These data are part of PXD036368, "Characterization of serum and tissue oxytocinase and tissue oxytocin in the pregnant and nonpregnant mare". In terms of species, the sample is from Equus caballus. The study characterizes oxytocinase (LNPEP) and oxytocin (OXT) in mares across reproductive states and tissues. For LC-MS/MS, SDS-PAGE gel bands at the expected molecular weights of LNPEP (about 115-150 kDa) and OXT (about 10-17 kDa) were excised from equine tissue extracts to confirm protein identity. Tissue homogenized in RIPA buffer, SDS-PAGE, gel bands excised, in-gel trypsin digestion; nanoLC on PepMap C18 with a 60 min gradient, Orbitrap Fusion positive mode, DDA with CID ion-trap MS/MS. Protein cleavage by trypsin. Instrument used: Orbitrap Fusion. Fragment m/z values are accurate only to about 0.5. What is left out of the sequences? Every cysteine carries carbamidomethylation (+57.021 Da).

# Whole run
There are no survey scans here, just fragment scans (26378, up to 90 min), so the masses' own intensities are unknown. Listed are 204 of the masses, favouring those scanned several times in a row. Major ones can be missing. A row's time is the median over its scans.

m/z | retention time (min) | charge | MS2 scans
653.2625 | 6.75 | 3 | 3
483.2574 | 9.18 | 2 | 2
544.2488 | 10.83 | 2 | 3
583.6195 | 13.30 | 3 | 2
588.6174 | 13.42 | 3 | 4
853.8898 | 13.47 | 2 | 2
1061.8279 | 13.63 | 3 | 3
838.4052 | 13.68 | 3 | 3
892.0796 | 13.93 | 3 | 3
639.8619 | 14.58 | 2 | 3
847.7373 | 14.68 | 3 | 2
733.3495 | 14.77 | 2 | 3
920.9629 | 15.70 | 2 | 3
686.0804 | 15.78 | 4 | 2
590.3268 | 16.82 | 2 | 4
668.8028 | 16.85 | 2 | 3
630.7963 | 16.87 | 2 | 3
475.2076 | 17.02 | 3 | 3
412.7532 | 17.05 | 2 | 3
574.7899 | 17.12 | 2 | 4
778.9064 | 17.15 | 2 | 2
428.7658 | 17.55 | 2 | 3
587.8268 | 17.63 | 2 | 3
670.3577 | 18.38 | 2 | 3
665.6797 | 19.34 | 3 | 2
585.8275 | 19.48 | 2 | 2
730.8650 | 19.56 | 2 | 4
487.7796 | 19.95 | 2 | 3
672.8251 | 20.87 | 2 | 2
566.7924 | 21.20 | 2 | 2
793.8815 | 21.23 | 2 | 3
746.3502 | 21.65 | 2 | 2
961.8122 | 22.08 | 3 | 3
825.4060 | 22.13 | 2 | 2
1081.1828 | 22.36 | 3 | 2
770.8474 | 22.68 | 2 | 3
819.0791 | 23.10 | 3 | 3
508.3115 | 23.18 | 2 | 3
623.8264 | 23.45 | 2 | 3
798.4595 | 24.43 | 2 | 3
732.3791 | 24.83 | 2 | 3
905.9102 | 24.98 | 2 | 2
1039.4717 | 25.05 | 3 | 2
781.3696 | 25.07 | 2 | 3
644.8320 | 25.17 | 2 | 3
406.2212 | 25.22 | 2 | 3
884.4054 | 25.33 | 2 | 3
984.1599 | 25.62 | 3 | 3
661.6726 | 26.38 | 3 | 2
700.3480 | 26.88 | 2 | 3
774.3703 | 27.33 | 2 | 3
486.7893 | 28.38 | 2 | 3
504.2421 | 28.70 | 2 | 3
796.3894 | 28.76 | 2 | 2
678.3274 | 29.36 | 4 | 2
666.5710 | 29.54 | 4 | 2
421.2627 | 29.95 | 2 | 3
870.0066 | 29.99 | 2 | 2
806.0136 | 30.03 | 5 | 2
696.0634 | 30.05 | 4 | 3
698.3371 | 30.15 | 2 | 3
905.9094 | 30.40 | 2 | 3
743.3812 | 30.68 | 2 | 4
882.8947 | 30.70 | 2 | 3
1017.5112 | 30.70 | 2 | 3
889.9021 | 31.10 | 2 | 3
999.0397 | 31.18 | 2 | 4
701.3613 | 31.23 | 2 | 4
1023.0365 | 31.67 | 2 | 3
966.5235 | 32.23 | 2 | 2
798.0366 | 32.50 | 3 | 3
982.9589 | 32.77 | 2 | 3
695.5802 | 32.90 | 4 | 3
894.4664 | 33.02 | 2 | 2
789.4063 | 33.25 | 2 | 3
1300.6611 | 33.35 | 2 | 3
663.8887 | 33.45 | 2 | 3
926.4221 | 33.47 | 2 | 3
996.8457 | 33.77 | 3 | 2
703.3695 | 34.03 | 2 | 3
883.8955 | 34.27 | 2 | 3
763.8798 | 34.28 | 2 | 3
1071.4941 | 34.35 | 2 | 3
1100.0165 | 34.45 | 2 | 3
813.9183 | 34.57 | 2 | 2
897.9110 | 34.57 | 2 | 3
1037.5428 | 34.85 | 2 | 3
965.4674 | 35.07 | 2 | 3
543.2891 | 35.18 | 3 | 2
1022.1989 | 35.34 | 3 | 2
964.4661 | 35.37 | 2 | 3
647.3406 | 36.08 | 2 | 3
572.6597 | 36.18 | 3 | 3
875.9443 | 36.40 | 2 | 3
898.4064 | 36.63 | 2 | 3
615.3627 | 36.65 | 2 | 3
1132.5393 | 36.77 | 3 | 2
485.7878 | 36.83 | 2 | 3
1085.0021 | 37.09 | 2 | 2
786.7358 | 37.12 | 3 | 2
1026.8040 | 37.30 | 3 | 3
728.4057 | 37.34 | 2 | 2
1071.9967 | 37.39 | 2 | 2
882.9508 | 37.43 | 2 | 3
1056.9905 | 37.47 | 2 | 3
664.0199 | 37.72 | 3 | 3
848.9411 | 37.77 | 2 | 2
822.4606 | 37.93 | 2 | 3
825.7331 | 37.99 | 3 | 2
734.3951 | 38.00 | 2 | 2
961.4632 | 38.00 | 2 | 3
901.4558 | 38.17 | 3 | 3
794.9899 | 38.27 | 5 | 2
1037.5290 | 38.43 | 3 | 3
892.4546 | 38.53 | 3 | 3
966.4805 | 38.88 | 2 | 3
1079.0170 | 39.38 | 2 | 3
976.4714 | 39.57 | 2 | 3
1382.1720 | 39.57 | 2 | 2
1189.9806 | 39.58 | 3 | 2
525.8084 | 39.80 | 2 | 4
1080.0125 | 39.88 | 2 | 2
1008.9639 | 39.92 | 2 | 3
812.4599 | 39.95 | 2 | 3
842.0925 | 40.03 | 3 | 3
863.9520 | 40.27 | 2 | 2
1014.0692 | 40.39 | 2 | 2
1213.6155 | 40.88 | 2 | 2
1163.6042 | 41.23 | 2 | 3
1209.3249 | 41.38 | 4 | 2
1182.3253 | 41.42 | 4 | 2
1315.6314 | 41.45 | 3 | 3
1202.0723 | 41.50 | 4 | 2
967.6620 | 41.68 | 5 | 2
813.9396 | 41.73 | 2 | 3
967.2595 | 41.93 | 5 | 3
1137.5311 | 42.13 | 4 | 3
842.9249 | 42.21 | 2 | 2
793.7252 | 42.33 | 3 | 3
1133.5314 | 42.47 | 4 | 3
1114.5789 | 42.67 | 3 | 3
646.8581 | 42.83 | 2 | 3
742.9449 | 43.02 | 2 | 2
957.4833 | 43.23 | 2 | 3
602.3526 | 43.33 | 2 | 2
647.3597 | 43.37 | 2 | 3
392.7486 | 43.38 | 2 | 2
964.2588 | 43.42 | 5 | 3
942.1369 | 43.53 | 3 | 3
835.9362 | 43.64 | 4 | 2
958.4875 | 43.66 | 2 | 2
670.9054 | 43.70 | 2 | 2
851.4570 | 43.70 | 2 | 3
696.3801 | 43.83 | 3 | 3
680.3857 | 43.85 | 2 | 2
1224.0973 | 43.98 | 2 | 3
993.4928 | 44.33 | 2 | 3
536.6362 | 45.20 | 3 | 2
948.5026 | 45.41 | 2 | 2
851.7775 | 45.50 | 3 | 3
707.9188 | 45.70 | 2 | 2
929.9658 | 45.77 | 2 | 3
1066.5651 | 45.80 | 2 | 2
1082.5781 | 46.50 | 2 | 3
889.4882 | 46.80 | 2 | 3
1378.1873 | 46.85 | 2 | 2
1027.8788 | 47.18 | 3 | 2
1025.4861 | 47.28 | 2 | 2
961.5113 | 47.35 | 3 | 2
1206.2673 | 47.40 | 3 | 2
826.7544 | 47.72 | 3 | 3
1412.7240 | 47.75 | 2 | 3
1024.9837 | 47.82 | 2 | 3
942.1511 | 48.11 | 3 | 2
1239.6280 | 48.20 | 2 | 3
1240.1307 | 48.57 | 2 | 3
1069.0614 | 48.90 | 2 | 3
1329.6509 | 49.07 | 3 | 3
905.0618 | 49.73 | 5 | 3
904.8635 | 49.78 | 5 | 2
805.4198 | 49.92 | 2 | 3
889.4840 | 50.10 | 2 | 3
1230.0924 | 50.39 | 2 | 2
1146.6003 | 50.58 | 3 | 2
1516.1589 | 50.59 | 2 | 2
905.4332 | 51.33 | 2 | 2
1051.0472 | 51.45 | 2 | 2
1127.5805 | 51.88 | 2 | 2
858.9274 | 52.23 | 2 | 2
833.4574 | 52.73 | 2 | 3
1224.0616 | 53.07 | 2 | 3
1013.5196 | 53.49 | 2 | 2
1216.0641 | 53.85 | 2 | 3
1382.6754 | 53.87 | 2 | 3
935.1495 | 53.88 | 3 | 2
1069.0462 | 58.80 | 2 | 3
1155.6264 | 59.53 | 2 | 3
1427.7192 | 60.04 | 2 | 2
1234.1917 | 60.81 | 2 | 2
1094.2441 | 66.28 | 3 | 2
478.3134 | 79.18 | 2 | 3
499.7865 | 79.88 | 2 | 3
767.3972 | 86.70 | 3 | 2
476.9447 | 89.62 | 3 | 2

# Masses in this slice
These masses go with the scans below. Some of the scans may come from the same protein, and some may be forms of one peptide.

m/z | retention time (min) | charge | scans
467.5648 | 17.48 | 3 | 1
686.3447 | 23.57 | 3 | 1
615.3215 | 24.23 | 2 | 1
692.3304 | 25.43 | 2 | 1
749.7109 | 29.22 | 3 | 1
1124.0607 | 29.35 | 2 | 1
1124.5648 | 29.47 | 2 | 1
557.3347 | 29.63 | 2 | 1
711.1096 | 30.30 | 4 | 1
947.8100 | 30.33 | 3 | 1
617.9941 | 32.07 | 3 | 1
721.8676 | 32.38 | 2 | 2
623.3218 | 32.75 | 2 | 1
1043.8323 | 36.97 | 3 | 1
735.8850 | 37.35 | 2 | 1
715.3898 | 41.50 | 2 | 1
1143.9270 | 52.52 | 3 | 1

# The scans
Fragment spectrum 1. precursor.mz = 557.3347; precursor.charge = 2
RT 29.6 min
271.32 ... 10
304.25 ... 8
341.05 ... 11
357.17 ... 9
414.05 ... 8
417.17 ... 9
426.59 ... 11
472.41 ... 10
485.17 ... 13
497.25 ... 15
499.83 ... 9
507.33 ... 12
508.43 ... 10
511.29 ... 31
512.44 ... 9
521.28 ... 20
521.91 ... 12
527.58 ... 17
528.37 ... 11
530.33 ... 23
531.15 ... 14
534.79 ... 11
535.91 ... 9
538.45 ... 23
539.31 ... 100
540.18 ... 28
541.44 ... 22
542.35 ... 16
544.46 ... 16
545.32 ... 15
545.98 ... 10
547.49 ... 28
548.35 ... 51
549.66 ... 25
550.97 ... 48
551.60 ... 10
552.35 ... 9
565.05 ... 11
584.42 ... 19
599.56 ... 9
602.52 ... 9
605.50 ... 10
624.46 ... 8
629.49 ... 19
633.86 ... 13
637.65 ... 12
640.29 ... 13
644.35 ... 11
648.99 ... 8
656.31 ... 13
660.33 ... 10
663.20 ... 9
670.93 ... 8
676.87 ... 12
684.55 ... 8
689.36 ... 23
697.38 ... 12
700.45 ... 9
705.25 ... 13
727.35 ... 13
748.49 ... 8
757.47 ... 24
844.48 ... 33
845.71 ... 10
Potential peptides:
1. LGVSGAVLLER 99%
Marked peaks: p-H2O 2+ at 548.35 | y8 at 844.48 | y7 at 757.47 | y4 at 530.33 | b7 at 584.42 | y5 at 629.49 | b8 at 697.38 | y9 2+ at 472.41 | y3 at 417.17 | b4 at 357.17 | y6 at 700.45 | y2 at 304.25

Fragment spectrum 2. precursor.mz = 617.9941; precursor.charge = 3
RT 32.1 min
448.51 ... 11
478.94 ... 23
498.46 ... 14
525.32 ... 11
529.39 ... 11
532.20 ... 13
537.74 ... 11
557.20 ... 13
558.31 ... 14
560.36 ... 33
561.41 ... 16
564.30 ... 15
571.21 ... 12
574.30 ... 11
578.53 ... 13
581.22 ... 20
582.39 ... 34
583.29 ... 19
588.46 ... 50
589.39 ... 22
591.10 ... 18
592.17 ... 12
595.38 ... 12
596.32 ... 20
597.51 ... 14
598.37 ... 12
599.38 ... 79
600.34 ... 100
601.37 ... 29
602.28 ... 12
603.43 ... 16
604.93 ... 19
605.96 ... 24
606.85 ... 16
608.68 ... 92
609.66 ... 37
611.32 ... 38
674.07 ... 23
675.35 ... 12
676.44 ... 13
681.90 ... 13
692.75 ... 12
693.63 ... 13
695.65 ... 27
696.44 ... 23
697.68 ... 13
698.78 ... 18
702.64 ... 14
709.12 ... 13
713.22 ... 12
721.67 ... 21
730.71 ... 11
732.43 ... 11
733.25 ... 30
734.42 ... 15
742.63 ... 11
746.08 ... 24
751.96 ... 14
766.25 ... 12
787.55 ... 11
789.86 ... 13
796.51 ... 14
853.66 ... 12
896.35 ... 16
Potential peptides:
1. KYPLLIEVYGGPCSQK 99%
Marked peaks: b9 2+ at 560.36 | y7 at 733.25 | b13 2+ at 746.08 | b8 2+ at 478.94 | y8 at 896.35 | y7 isotope at 734.42 | y9 2+ at 498.46 | b15 2+ or y15-H2O 2+ at 853.66 | y13 2+ at 732.43

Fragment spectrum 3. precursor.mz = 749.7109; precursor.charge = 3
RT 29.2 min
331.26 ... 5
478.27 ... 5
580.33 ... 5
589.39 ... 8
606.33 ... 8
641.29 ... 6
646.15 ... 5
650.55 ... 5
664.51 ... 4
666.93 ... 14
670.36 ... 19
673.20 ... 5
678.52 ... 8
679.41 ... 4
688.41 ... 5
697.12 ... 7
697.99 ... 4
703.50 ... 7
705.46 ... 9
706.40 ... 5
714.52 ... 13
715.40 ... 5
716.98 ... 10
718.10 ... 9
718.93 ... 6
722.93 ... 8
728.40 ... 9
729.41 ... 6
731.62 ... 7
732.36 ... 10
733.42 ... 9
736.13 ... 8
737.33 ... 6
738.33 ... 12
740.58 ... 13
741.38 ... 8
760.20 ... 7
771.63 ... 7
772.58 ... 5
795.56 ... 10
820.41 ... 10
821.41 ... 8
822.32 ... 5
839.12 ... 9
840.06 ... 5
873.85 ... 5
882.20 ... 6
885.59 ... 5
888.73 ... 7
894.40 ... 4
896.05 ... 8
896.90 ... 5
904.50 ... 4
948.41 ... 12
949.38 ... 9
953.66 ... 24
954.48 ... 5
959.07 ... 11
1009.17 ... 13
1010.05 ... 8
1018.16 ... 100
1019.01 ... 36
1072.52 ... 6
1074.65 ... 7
Potential peptides:
1. VLEDNSALDKTLQDVQM[+15.9949]PSK 99%
Marked peaks: y18 2+ at 1018.16 | y17 2+ at 953.66 | y18-H2O 2+ at 1009.17 | b13 2+ at 714.52 | y8 at 948.41 | b17 2+ at 959.07 | y19 3+ at 716.98 | y14 2+ at 795.56 | y7 at 820.41 | y6 at 705.46 | y8 isotope at 949.38 | y15 2+ at 839.12 | y16 2+ at 896.05 | y5 at 606.33 | y12 2+ at 703.50 | y19 2+ at 1074.65 | y6-NH3 at 688.41 | b12 2+ at 650.55 | y3 at 331.26 | b16 2+ at 885.59 | y4 at 478.27 | y6 isotope at 706.40

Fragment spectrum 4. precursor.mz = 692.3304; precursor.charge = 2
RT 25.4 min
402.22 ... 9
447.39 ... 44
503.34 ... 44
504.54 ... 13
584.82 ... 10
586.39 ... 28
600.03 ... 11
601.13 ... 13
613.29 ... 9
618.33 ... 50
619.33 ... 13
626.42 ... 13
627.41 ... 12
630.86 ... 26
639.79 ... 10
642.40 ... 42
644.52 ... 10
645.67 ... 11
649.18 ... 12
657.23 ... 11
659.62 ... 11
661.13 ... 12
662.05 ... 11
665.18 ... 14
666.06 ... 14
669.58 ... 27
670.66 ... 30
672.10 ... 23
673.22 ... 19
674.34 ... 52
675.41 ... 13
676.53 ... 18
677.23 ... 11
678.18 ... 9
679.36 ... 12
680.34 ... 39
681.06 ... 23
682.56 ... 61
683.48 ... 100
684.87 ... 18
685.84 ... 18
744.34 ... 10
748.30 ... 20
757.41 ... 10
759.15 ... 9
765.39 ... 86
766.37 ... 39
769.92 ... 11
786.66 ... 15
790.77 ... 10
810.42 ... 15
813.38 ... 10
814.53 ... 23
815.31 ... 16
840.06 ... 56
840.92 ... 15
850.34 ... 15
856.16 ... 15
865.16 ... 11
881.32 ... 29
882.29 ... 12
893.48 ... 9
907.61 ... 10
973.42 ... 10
Potential peptides:
1. [-17.0265]-QTYDKFDTNLR 99%
Marked peaks: p-H2O 2+ at 683.48 | y6 at 765.39 | y5 at 618.33 | y7 2+ at 447.39 | y4 at 503.34 | b7 at 881.32 | b6-H2O at 748.30 | y4 isotope at 504.54 | b7 isotope at 882.29 | y7 at 893.48 | y3 at 402.22

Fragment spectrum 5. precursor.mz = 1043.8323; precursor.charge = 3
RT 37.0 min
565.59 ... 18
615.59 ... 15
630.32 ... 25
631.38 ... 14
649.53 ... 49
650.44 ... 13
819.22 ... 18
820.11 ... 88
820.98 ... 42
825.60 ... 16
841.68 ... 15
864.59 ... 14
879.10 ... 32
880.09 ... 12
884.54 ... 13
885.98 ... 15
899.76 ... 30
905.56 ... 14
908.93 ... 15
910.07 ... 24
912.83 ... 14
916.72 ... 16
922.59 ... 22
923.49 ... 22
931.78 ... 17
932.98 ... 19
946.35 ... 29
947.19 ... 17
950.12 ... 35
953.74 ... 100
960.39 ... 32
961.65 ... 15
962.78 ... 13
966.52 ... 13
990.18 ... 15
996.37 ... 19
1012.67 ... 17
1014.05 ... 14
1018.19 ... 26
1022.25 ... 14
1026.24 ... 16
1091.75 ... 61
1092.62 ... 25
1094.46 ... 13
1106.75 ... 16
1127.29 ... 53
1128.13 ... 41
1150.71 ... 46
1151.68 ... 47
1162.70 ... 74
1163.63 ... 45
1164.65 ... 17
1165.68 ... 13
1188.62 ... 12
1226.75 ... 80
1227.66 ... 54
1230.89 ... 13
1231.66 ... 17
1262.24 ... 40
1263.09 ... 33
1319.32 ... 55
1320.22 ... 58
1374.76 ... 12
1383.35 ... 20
Potential peptides:
1. YSIQNAQAAFCFSETIPAPTGKDEAQQR as its M+1 isotope 99%
Marked peaks: y22 2+ at 1226.75 | y21 2+ at 1162.70 | y19 2+ at 1091.75 | y24 2+ at 1319.32 | y20 2+ at 1127.29 | y12 2+ at 649.53 | y23 2+ at 1262.24 | y26 3+ at 960.39 | y18 2+ at 1018.19 | y25 3+ at 922.59 | y25 2+ at 1383.35 | y16 2+ at 864.59 | b10 at 1094.46

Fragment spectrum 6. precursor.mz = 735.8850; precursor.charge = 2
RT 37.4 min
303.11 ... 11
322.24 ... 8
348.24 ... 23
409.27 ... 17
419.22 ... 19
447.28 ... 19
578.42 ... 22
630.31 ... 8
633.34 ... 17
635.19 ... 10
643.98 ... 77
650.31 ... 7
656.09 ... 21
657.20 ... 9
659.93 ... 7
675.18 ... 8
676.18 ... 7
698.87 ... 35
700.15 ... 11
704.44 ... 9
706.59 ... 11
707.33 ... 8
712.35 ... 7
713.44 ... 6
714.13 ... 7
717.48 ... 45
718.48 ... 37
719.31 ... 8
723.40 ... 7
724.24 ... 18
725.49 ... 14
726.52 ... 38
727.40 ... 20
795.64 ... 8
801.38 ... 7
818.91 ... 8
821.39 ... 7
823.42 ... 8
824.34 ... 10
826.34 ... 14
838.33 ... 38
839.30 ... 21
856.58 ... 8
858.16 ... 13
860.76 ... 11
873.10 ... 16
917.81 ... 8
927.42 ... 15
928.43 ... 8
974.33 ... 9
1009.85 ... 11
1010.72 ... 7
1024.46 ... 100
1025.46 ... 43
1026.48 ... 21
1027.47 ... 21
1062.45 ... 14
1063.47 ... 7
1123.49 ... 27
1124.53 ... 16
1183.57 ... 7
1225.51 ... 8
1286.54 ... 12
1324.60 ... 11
Potential peptides:
1. LAYVWNSDIYVK 99%
Marked peaks: y8 at 1024.46 | y10 2+ at 643.98 | y8 isotope at 1025.46 | p-H2O 2+ at 726.52 | y7 at 838.33 | y9 at 1123.49 | b3 at 348.24 | y7 isotope at 839.30 | b4 at 447.28 | a4 at 419.22 | y6 at 724.24 | b5 at 633.34 | y3 at 409.27 | y9 isotope at 1124.53 | b9 at 1062.45 | y10 at 1286.54 | b11 at 1324.60 | b10 at 1225.51 | y6-NH3 at 707.33 | b9 isotope at 1063.47 | y7-NH3 at 821.39

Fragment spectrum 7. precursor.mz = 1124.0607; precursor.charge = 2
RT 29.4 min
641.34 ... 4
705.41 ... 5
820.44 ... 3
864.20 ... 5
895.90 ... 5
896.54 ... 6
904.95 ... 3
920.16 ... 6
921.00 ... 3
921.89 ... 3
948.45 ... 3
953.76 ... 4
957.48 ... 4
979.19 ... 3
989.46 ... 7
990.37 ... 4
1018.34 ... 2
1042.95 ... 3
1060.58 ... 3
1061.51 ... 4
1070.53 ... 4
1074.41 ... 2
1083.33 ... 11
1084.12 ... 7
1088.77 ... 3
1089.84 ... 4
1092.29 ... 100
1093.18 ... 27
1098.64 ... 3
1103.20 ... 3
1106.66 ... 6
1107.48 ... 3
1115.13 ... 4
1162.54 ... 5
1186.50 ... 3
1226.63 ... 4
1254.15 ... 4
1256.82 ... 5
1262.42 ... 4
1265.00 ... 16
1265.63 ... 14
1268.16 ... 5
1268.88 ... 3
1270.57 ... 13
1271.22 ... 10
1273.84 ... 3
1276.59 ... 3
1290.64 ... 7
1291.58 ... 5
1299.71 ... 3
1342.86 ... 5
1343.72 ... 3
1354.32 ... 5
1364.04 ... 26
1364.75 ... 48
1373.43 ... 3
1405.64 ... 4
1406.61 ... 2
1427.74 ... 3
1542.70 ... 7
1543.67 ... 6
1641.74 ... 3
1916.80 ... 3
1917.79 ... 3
The same neutral mass as scan 3, in a different charge state and at about the same time. Shared peaks include scan 3's y6, y7, y8 and y16 2+.
Potential peptides:
1. VLEDNSALDKTLQDVQM[+15.9949]PSK 90%
Marked peaks: b14 at 1542.70 | y11 at 1290.64 | b14 isotope at 1543.67 | y11 isotope at 1291.58 | y10 at 1162.54 | y16 2+ at 895.90 | y6 at 705.41 | b6-NH3 at 641.34 | y12 at 1405.64 | y9 at 1061.51 | b9 at 957.48 | p-H2O 2+ at 1115.13 | b13 at 1427.74 | y7 at 820.44 | b15 at 1641.74 | b17 at 1916.80 | b12 at 1299.71 | b11 at 1186.50 | b17 isotope at 1917.79 | y8 at 948.45 | y12 isotope at 1406.61

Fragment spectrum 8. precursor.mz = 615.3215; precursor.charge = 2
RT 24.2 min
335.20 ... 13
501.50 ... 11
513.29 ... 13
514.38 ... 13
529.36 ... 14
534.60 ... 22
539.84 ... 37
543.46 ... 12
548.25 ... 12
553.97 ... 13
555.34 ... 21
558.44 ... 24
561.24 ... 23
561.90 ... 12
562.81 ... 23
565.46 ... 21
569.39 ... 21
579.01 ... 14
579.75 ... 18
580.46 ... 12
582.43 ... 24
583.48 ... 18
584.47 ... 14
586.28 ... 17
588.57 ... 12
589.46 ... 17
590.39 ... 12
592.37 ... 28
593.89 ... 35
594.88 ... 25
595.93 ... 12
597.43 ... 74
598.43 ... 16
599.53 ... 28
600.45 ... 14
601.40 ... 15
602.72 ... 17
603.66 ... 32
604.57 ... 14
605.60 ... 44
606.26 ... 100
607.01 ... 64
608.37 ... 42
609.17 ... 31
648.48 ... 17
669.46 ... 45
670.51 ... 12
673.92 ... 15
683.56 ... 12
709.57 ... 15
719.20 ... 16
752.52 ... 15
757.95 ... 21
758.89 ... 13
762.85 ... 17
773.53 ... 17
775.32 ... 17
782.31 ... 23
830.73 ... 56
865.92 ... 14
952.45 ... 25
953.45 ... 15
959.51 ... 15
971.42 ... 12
Potential peptides:
1. NYGLLSCFKK 98%
Marked peaks: p-H2O 2+ at 606.26 | y5 at 669.46 | y8 at 952.45 | y4 at 582.43 | y9 2+ at 558.44 | b5 at 561.24 | y6 at 782.31 | y8 isotope at 953.45 | b3 or y5 2+ at 335.20 | y5 isotope at 670.51

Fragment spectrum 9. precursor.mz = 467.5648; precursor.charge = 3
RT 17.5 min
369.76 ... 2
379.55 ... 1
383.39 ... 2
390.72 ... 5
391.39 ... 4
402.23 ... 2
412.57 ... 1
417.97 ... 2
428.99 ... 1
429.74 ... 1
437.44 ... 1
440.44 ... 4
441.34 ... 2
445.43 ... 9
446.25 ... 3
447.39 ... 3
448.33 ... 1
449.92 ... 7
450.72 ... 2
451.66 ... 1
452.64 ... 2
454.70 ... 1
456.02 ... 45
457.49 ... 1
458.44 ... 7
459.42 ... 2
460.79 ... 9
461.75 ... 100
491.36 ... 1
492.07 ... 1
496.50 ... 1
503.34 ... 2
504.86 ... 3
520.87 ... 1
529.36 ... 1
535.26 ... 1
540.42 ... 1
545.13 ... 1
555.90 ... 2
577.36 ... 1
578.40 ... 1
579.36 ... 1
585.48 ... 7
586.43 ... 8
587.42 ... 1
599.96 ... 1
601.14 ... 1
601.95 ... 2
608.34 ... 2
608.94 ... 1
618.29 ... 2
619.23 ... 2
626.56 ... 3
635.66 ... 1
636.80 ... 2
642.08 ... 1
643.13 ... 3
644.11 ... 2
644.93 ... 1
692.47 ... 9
Potential peptides:
1. QTYDKFDTNLR 99%
Marked peaks: p-H2O 3+ at 461.75 | y9 2+ at 586.43 | y8 2+ at 504.86 | y4 at 503.34 | y3 at 402.23

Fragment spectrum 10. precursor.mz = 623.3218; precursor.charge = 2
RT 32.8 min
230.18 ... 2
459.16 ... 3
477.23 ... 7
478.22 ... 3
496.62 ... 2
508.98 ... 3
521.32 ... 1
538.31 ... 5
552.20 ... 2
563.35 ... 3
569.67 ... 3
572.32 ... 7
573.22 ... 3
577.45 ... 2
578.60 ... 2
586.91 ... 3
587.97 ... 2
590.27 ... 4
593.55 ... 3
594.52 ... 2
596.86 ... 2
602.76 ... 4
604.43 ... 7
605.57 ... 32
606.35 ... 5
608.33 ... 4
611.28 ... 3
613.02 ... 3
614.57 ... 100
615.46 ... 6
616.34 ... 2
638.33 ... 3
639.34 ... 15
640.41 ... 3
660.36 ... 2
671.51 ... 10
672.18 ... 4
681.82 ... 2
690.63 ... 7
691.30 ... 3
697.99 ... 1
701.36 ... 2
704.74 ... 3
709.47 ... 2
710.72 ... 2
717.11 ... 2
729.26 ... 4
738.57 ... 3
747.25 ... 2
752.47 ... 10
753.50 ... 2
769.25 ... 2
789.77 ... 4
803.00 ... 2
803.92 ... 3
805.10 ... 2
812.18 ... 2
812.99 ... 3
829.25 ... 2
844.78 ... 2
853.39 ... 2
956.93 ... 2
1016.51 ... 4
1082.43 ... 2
Potential peptides:
1. QTYTLTDYLK 99%
Marked peaks: p-H2O 2+ at 614.57 | y5 at 639.34 | y6 at 752.47 | b4-NH3 at 477.23 | y4 at 538.31 | y8 at 1016.51 | b5-NH3 at 590.27 | y5 isotope at 640.41 | b4-NH3 isotope at 478.22 | b6-NH3 at 691.30 | y6 isotope at 753.50

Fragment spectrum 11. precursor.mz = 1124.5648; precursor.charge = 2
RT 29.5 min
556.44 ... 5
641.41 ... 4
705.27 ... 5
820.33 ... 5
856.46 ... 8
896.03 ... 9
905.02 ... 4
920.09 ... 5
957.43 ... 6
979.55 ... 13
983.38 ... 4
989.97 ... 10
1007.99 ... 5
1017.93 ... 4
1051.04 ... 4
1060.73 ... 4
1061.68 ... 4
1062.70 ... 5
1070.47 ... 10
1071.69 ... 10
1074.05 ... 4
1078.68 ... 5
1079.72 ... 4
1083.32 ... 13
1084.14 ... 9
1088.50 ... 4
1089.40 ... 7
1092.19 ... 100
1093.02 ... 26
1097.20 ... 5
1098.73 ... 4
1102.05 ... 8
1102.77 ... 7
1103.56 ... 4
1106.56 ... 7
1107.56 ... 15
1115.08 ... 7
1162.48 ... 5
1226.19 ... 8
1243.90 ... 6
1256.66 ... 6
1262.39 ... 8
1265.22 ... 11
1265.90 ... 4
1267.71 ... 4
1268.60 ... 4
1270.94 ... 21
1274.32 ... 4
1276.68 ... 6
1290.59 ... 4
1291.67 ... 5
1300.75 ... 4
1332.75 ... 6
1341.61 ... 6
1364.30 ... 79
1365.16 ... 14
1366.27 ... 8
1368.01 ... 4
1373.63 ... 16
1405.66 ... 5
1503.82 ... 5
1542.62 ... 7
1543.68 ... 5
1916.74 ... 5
Potential peptides:
1. VLEDNSALDKTLQDVQM[+15.9949]PSK as its M+1 isotope 85%
Marked peaks: y16 2+ at 896.03 | p-H2O 2+ at 1115.08 | b14 at 1542.62 | b9 at 957.43 | y10 at 1162.48 | y12 at 1405.66 | b14 isotope at 1543.68 | b17 at 1916.74 | y7 at 820.33 | y6 at 705.27 | y11 at 1290.59 | b6-NH3 at 641.41 | y9 at 1061.68

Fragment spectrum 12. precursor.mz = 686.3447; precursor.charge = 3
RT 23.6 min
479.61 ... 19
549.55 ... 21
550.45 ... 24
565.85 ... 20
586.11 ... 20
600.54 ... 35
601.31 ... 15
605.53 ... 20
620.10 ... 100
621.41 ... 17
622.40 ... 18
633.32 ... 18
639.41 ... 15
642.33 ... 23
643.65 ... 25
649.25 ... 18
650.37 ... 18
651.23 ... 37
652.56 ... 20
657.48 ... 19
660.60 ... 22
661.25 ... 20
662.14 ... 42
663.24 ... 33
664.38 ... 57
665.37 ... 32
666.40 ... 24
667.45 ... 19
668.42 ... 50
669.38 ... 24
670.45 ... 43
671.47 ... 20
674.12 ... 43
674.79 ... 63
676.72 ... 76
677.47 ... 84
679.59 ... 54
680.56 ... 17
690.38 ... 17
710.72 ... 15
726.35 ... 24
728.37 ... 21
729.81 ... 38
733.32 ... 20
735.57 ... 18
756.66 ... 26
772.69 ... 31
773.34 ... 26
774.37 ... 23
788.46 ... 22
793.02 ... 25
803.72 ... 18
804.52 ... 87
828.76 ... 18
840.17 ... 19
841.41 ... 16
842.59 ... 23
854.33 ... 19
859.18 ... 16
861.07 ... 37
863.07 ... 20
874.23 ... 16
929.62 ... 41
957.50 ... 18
Potential peptides:
1. AQHLHQLAADTYKEFER 90%
Marked peaks: y15 3+ at 620.10 | y13 2+ at 804.52 | y15 2+ at 929.62 | y14 2+ at 861.07

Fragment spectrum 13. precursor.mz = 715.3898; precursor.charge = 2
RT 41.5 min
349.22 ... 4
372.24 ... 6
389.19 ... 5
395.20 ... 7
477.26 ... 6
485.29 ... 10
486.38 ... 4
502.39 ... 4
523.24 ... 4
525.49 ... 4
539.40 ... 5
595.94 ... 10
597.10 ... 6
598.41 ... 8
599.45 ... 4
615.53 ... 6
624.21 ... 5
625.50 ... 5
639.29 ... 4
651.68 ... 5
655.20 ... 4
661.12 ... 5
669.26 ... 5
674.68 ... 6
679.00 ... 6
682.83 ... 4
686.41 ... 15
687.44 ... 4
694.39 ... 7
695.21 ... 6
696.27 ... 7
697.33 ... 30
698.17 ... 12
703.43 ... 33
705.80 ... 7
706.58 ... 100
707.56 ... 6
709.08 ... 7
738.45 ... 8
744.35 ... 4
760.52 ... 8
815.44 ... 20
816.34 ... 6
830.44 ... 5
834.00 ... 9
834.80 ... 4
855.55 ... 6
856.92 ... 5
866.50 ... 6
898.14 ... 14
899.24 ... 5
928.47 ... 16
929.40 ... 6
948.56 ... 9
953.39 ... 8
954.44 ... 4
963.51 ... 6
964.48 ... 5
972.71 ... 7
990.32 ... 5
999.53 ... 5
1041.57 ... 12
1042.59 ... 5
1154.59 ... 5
Potential peptides:
1. QFILLEYNYVK 99%
Marked peaks: p-H2O 2+ at 706.58 | y6 at 815.44 | y7 at 928.47 | y5 at 686.41 | y8 at 1041.57 | b4-NH3 at 485.29 | b5-NH3 at 598.41 | b3-NH3 at 372.24 | y6 isotope at 816.34 | y7 isotope at 929.40 | b5 at 615.53 | y9 at 1154.59 | b3 at 389.19 | y8 isotope at 1042.59 | y4 at 523.24 | y5 isotope at 687.44 | b4-NH3 isotope at 486.38 | b4 at 502.39 | b5-NH3 isotope at 599.45 | b6 at 744.35

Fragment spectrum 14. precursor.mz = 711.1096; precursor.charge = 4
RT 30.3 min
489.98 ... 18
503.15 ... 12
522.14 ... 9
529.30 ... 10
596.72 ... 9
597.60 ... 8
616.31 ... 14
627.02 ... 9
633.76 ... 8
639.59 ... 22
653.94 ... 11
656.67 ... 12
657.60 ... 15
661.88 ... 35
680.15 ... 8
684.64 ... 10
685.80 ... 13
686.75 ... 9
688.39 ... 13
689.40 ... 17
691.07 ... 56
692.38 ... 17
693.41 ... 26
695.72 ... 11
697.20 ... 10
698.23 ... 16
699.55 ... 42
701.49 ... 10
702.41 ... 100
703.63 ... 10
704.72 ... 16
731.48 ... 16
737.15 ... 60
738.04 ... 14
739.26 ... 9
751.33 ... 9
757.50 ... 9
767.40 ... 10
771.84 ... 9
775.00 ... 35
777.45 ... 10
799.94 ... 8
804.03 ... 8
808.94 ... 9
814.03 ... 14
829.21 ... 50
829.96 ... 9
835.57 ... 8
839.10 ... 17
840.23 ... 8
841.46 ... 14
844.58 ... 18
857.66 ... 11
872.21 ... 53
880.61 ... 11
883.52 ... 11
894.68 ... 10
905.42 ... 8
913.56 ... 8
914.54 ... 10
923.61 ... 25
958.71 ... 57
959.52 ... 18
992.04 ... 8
Potential peptides:
1. QVEYLLIHGTADDNVHFQQSAQLSK 99%
Marked peaks: y20 3+ or b19 3+ at 737.15 | y23 3+ at 872.21 | y22 3+ at 829.21 | y19 3+ at 699.55 | y18 3+ or b12-H2O 2+ at 661.88 | y21 3+ at 775.00 | y17 2+ at 923.61 | y15 2+ at 844.58 | b7-H2O at 841.46 | y14 2+ at 808.94 | y13 2+ at 751.33 | y18 2+ at 992.04 | y24 3+ at 905.42

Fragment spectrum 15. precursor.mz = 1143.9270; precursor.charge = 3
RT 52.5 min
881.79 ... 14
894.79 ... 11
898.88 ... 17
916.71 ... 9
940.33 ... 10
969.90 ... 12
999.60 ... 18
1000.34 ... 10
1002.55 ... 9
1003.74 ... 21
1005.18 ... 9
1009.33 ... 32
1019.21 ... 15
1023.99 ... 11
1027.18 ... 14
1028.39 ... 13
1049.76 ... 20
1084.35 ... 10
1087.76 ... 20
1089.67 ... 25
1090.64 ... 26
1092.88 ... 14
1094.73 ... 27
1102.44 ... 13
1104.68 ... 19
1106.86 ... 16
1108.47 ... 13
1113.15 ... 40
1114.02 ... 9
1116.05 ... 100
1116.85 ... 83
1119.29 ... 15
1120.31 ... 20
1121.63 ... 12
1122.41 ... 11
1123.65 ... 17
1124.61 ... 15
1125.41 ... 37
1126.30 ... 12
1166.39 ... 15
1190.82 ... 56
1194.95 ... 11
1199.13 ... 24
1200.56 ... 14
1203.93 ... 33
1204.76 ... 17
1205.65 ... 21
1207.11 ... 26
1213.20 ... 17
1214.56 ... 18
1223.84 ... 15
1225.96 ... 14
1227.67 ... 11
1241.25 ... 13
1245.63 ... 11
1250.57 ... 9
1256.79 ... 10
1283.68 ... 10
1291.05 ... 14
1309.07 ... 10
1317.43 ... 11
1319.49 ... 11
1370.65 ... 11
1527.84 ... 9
Potential peptides: unidentified

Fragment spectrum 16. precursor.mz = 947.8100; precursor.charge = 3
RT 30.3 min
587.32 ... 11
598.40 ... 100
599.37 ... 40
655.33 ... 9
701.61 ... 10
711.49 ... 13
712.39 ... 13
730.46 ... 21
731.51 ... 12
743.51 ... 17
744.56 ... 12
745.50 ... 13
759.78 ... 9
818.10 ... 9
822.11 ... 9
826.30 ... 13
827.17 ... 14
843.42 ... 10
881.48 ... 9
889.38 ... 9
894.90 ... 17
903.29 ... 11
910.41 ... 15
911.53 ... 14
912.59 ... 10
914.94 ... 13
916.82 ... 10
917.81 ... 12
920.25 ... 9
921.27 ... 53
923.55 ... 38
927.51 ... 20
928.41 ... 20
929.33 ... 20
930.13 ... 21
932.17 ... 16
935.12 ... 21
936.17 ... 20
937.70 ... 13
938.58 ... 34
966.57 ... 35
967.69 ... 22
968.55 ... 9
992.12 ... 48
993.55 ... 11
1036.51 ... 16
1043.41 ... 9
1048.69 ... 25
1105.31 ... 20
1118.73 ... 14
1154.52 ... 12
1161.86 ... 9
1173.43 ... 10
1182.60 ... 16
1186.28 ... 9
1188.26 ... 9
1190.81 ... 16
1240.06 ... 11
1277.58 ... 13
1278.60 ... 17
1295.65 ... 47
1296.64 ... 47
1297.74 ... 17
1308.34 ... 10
Potential peptides:
1. QVEYLLIHGTADDNVHFQQSAQLSK 90%
Marked peaks: y18 2+ at 992.12 | b23-H2O 2+ at 1295.65 | y17 2+ at 923.55 | y19 2+ at 1048.69 | y20 2+ or b19 2+ at 1105.31 | y9 at 1036.51 | b10 at 1154.52 | y10 at 1173.43 | y8 at 889.38 | y21 2+ at 1161.86

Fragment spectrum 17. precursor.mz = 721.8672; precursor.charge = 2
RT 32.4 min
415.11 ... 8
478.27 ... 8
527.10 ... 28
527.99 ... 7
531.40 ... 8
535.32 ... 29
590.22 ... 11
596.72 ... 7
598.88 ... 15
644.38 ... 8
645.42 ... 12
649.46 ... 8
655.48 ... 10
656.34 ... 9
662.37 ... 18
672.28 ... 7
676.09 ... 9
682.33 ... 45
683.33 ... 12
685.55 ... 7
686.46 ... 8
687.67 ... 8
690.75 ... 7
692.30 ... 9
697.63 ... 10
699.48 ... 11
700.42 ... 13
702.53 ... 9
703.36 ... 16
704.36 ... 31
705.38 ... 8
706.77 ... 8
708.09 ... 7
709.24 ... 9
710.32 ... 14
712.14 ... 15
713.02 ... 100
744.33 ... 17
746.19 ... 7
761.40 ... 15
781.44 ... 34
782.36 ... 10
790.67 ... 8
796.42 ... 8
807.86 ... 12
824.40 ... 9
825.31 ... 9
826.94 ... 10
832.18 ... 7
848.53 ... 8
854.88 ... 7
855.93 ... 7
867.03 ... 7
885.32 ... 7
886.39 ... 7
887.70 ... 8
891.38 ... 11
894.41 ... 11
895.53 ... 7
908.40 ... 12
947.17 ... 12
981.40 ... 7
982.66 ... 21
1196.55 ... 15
Potential peptides:
1. VFTNSLVFGTSDR 99%
Marked peaks: p-H2O 2+ at 713.02 | y6 at 682.33 | y7 at 781.44 | y5 at 535.32 | b6 at 662.37 | b7-NH3 at 744.33 | y11 at 1196.55 | y11 2+ at 598.88 | b7 at 761.40 | b8 at 908.40 | y6 isotope at 683.33 | y8 at 894.41 | b8-NH3 at 891.38 | y7 isotope at 782.36 | b6-H2O at 644.38 | y4 at 478.27 | y9 at 981.40 | y12 2+ at 672.28 | y8 isotope at 895.53

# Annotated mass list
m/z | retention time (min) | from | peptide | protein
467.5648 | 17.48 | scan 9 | QTYDKFDTNLR | GH1
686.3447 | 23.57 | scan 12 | AQHLHQLAADTYKEFER | GH1
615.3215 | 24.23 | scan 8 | NYGLLSCFKK | GH1
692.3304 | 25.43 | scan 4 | [-17.0265]-QTYDKFDTNLR | GH1
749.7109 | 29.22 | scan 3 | VLEDNSALDKTLQDVQM[+15.9949]PSK | DPP4
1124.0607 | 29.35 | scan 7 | VLEDNSALDKTLQDVQM[+15.9949]PSK | DPP4
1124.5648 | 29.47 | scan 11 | VLEDNSALDKTLQDVQM[+15.9949]PSK as its M+1 isotope | DPP4
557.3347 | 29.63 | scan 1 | LGVSGAVLLER | SARDH
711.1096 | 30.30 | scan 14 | QVEYLLIHGTADDNVHFQQSAQLSK | DPP4
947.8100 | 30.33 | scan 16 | QVEYLLIHGTADDNVHFQQSAQLSK | DPP4
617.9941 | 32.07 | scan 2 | KYPLLIEVYGGPCSQK | DPP4
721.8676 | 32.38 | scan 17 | VFTNSLVFGTSDR | GH1
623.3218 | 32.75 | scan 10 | QTYTLTDYLK | DPP4
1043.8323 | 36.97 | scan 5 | YSIQNAQAAFCFSETIPAPTGKDEAQQR as its M+1 isotope | GH1
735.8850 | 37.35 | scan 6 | LAYVWNSDIYVK | DPP4
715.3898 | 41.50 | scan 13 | QFILLEYNYVK | DPP4
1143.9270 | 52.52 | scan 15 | no label | -

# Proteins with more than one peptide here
- Scans 2, 3, 6, 7, 10, 11, 13, 14 and 16: 6 peptides of Dipeptidyl peptidase 4 (DPP4, A0A3Q2I3I7). These scans cover residues 57-66, 128-138, 180-191, 509-528, 555-570 and 713-737 of its 782 residues.
- Scans 4, 5, 8, 9, 12 and 17: 5 peptides of Somatotropin (GH1, P01245). These scans cover residues 43-59, 68-95, 121-133, 165-175 and 183-192 of its 216 residues.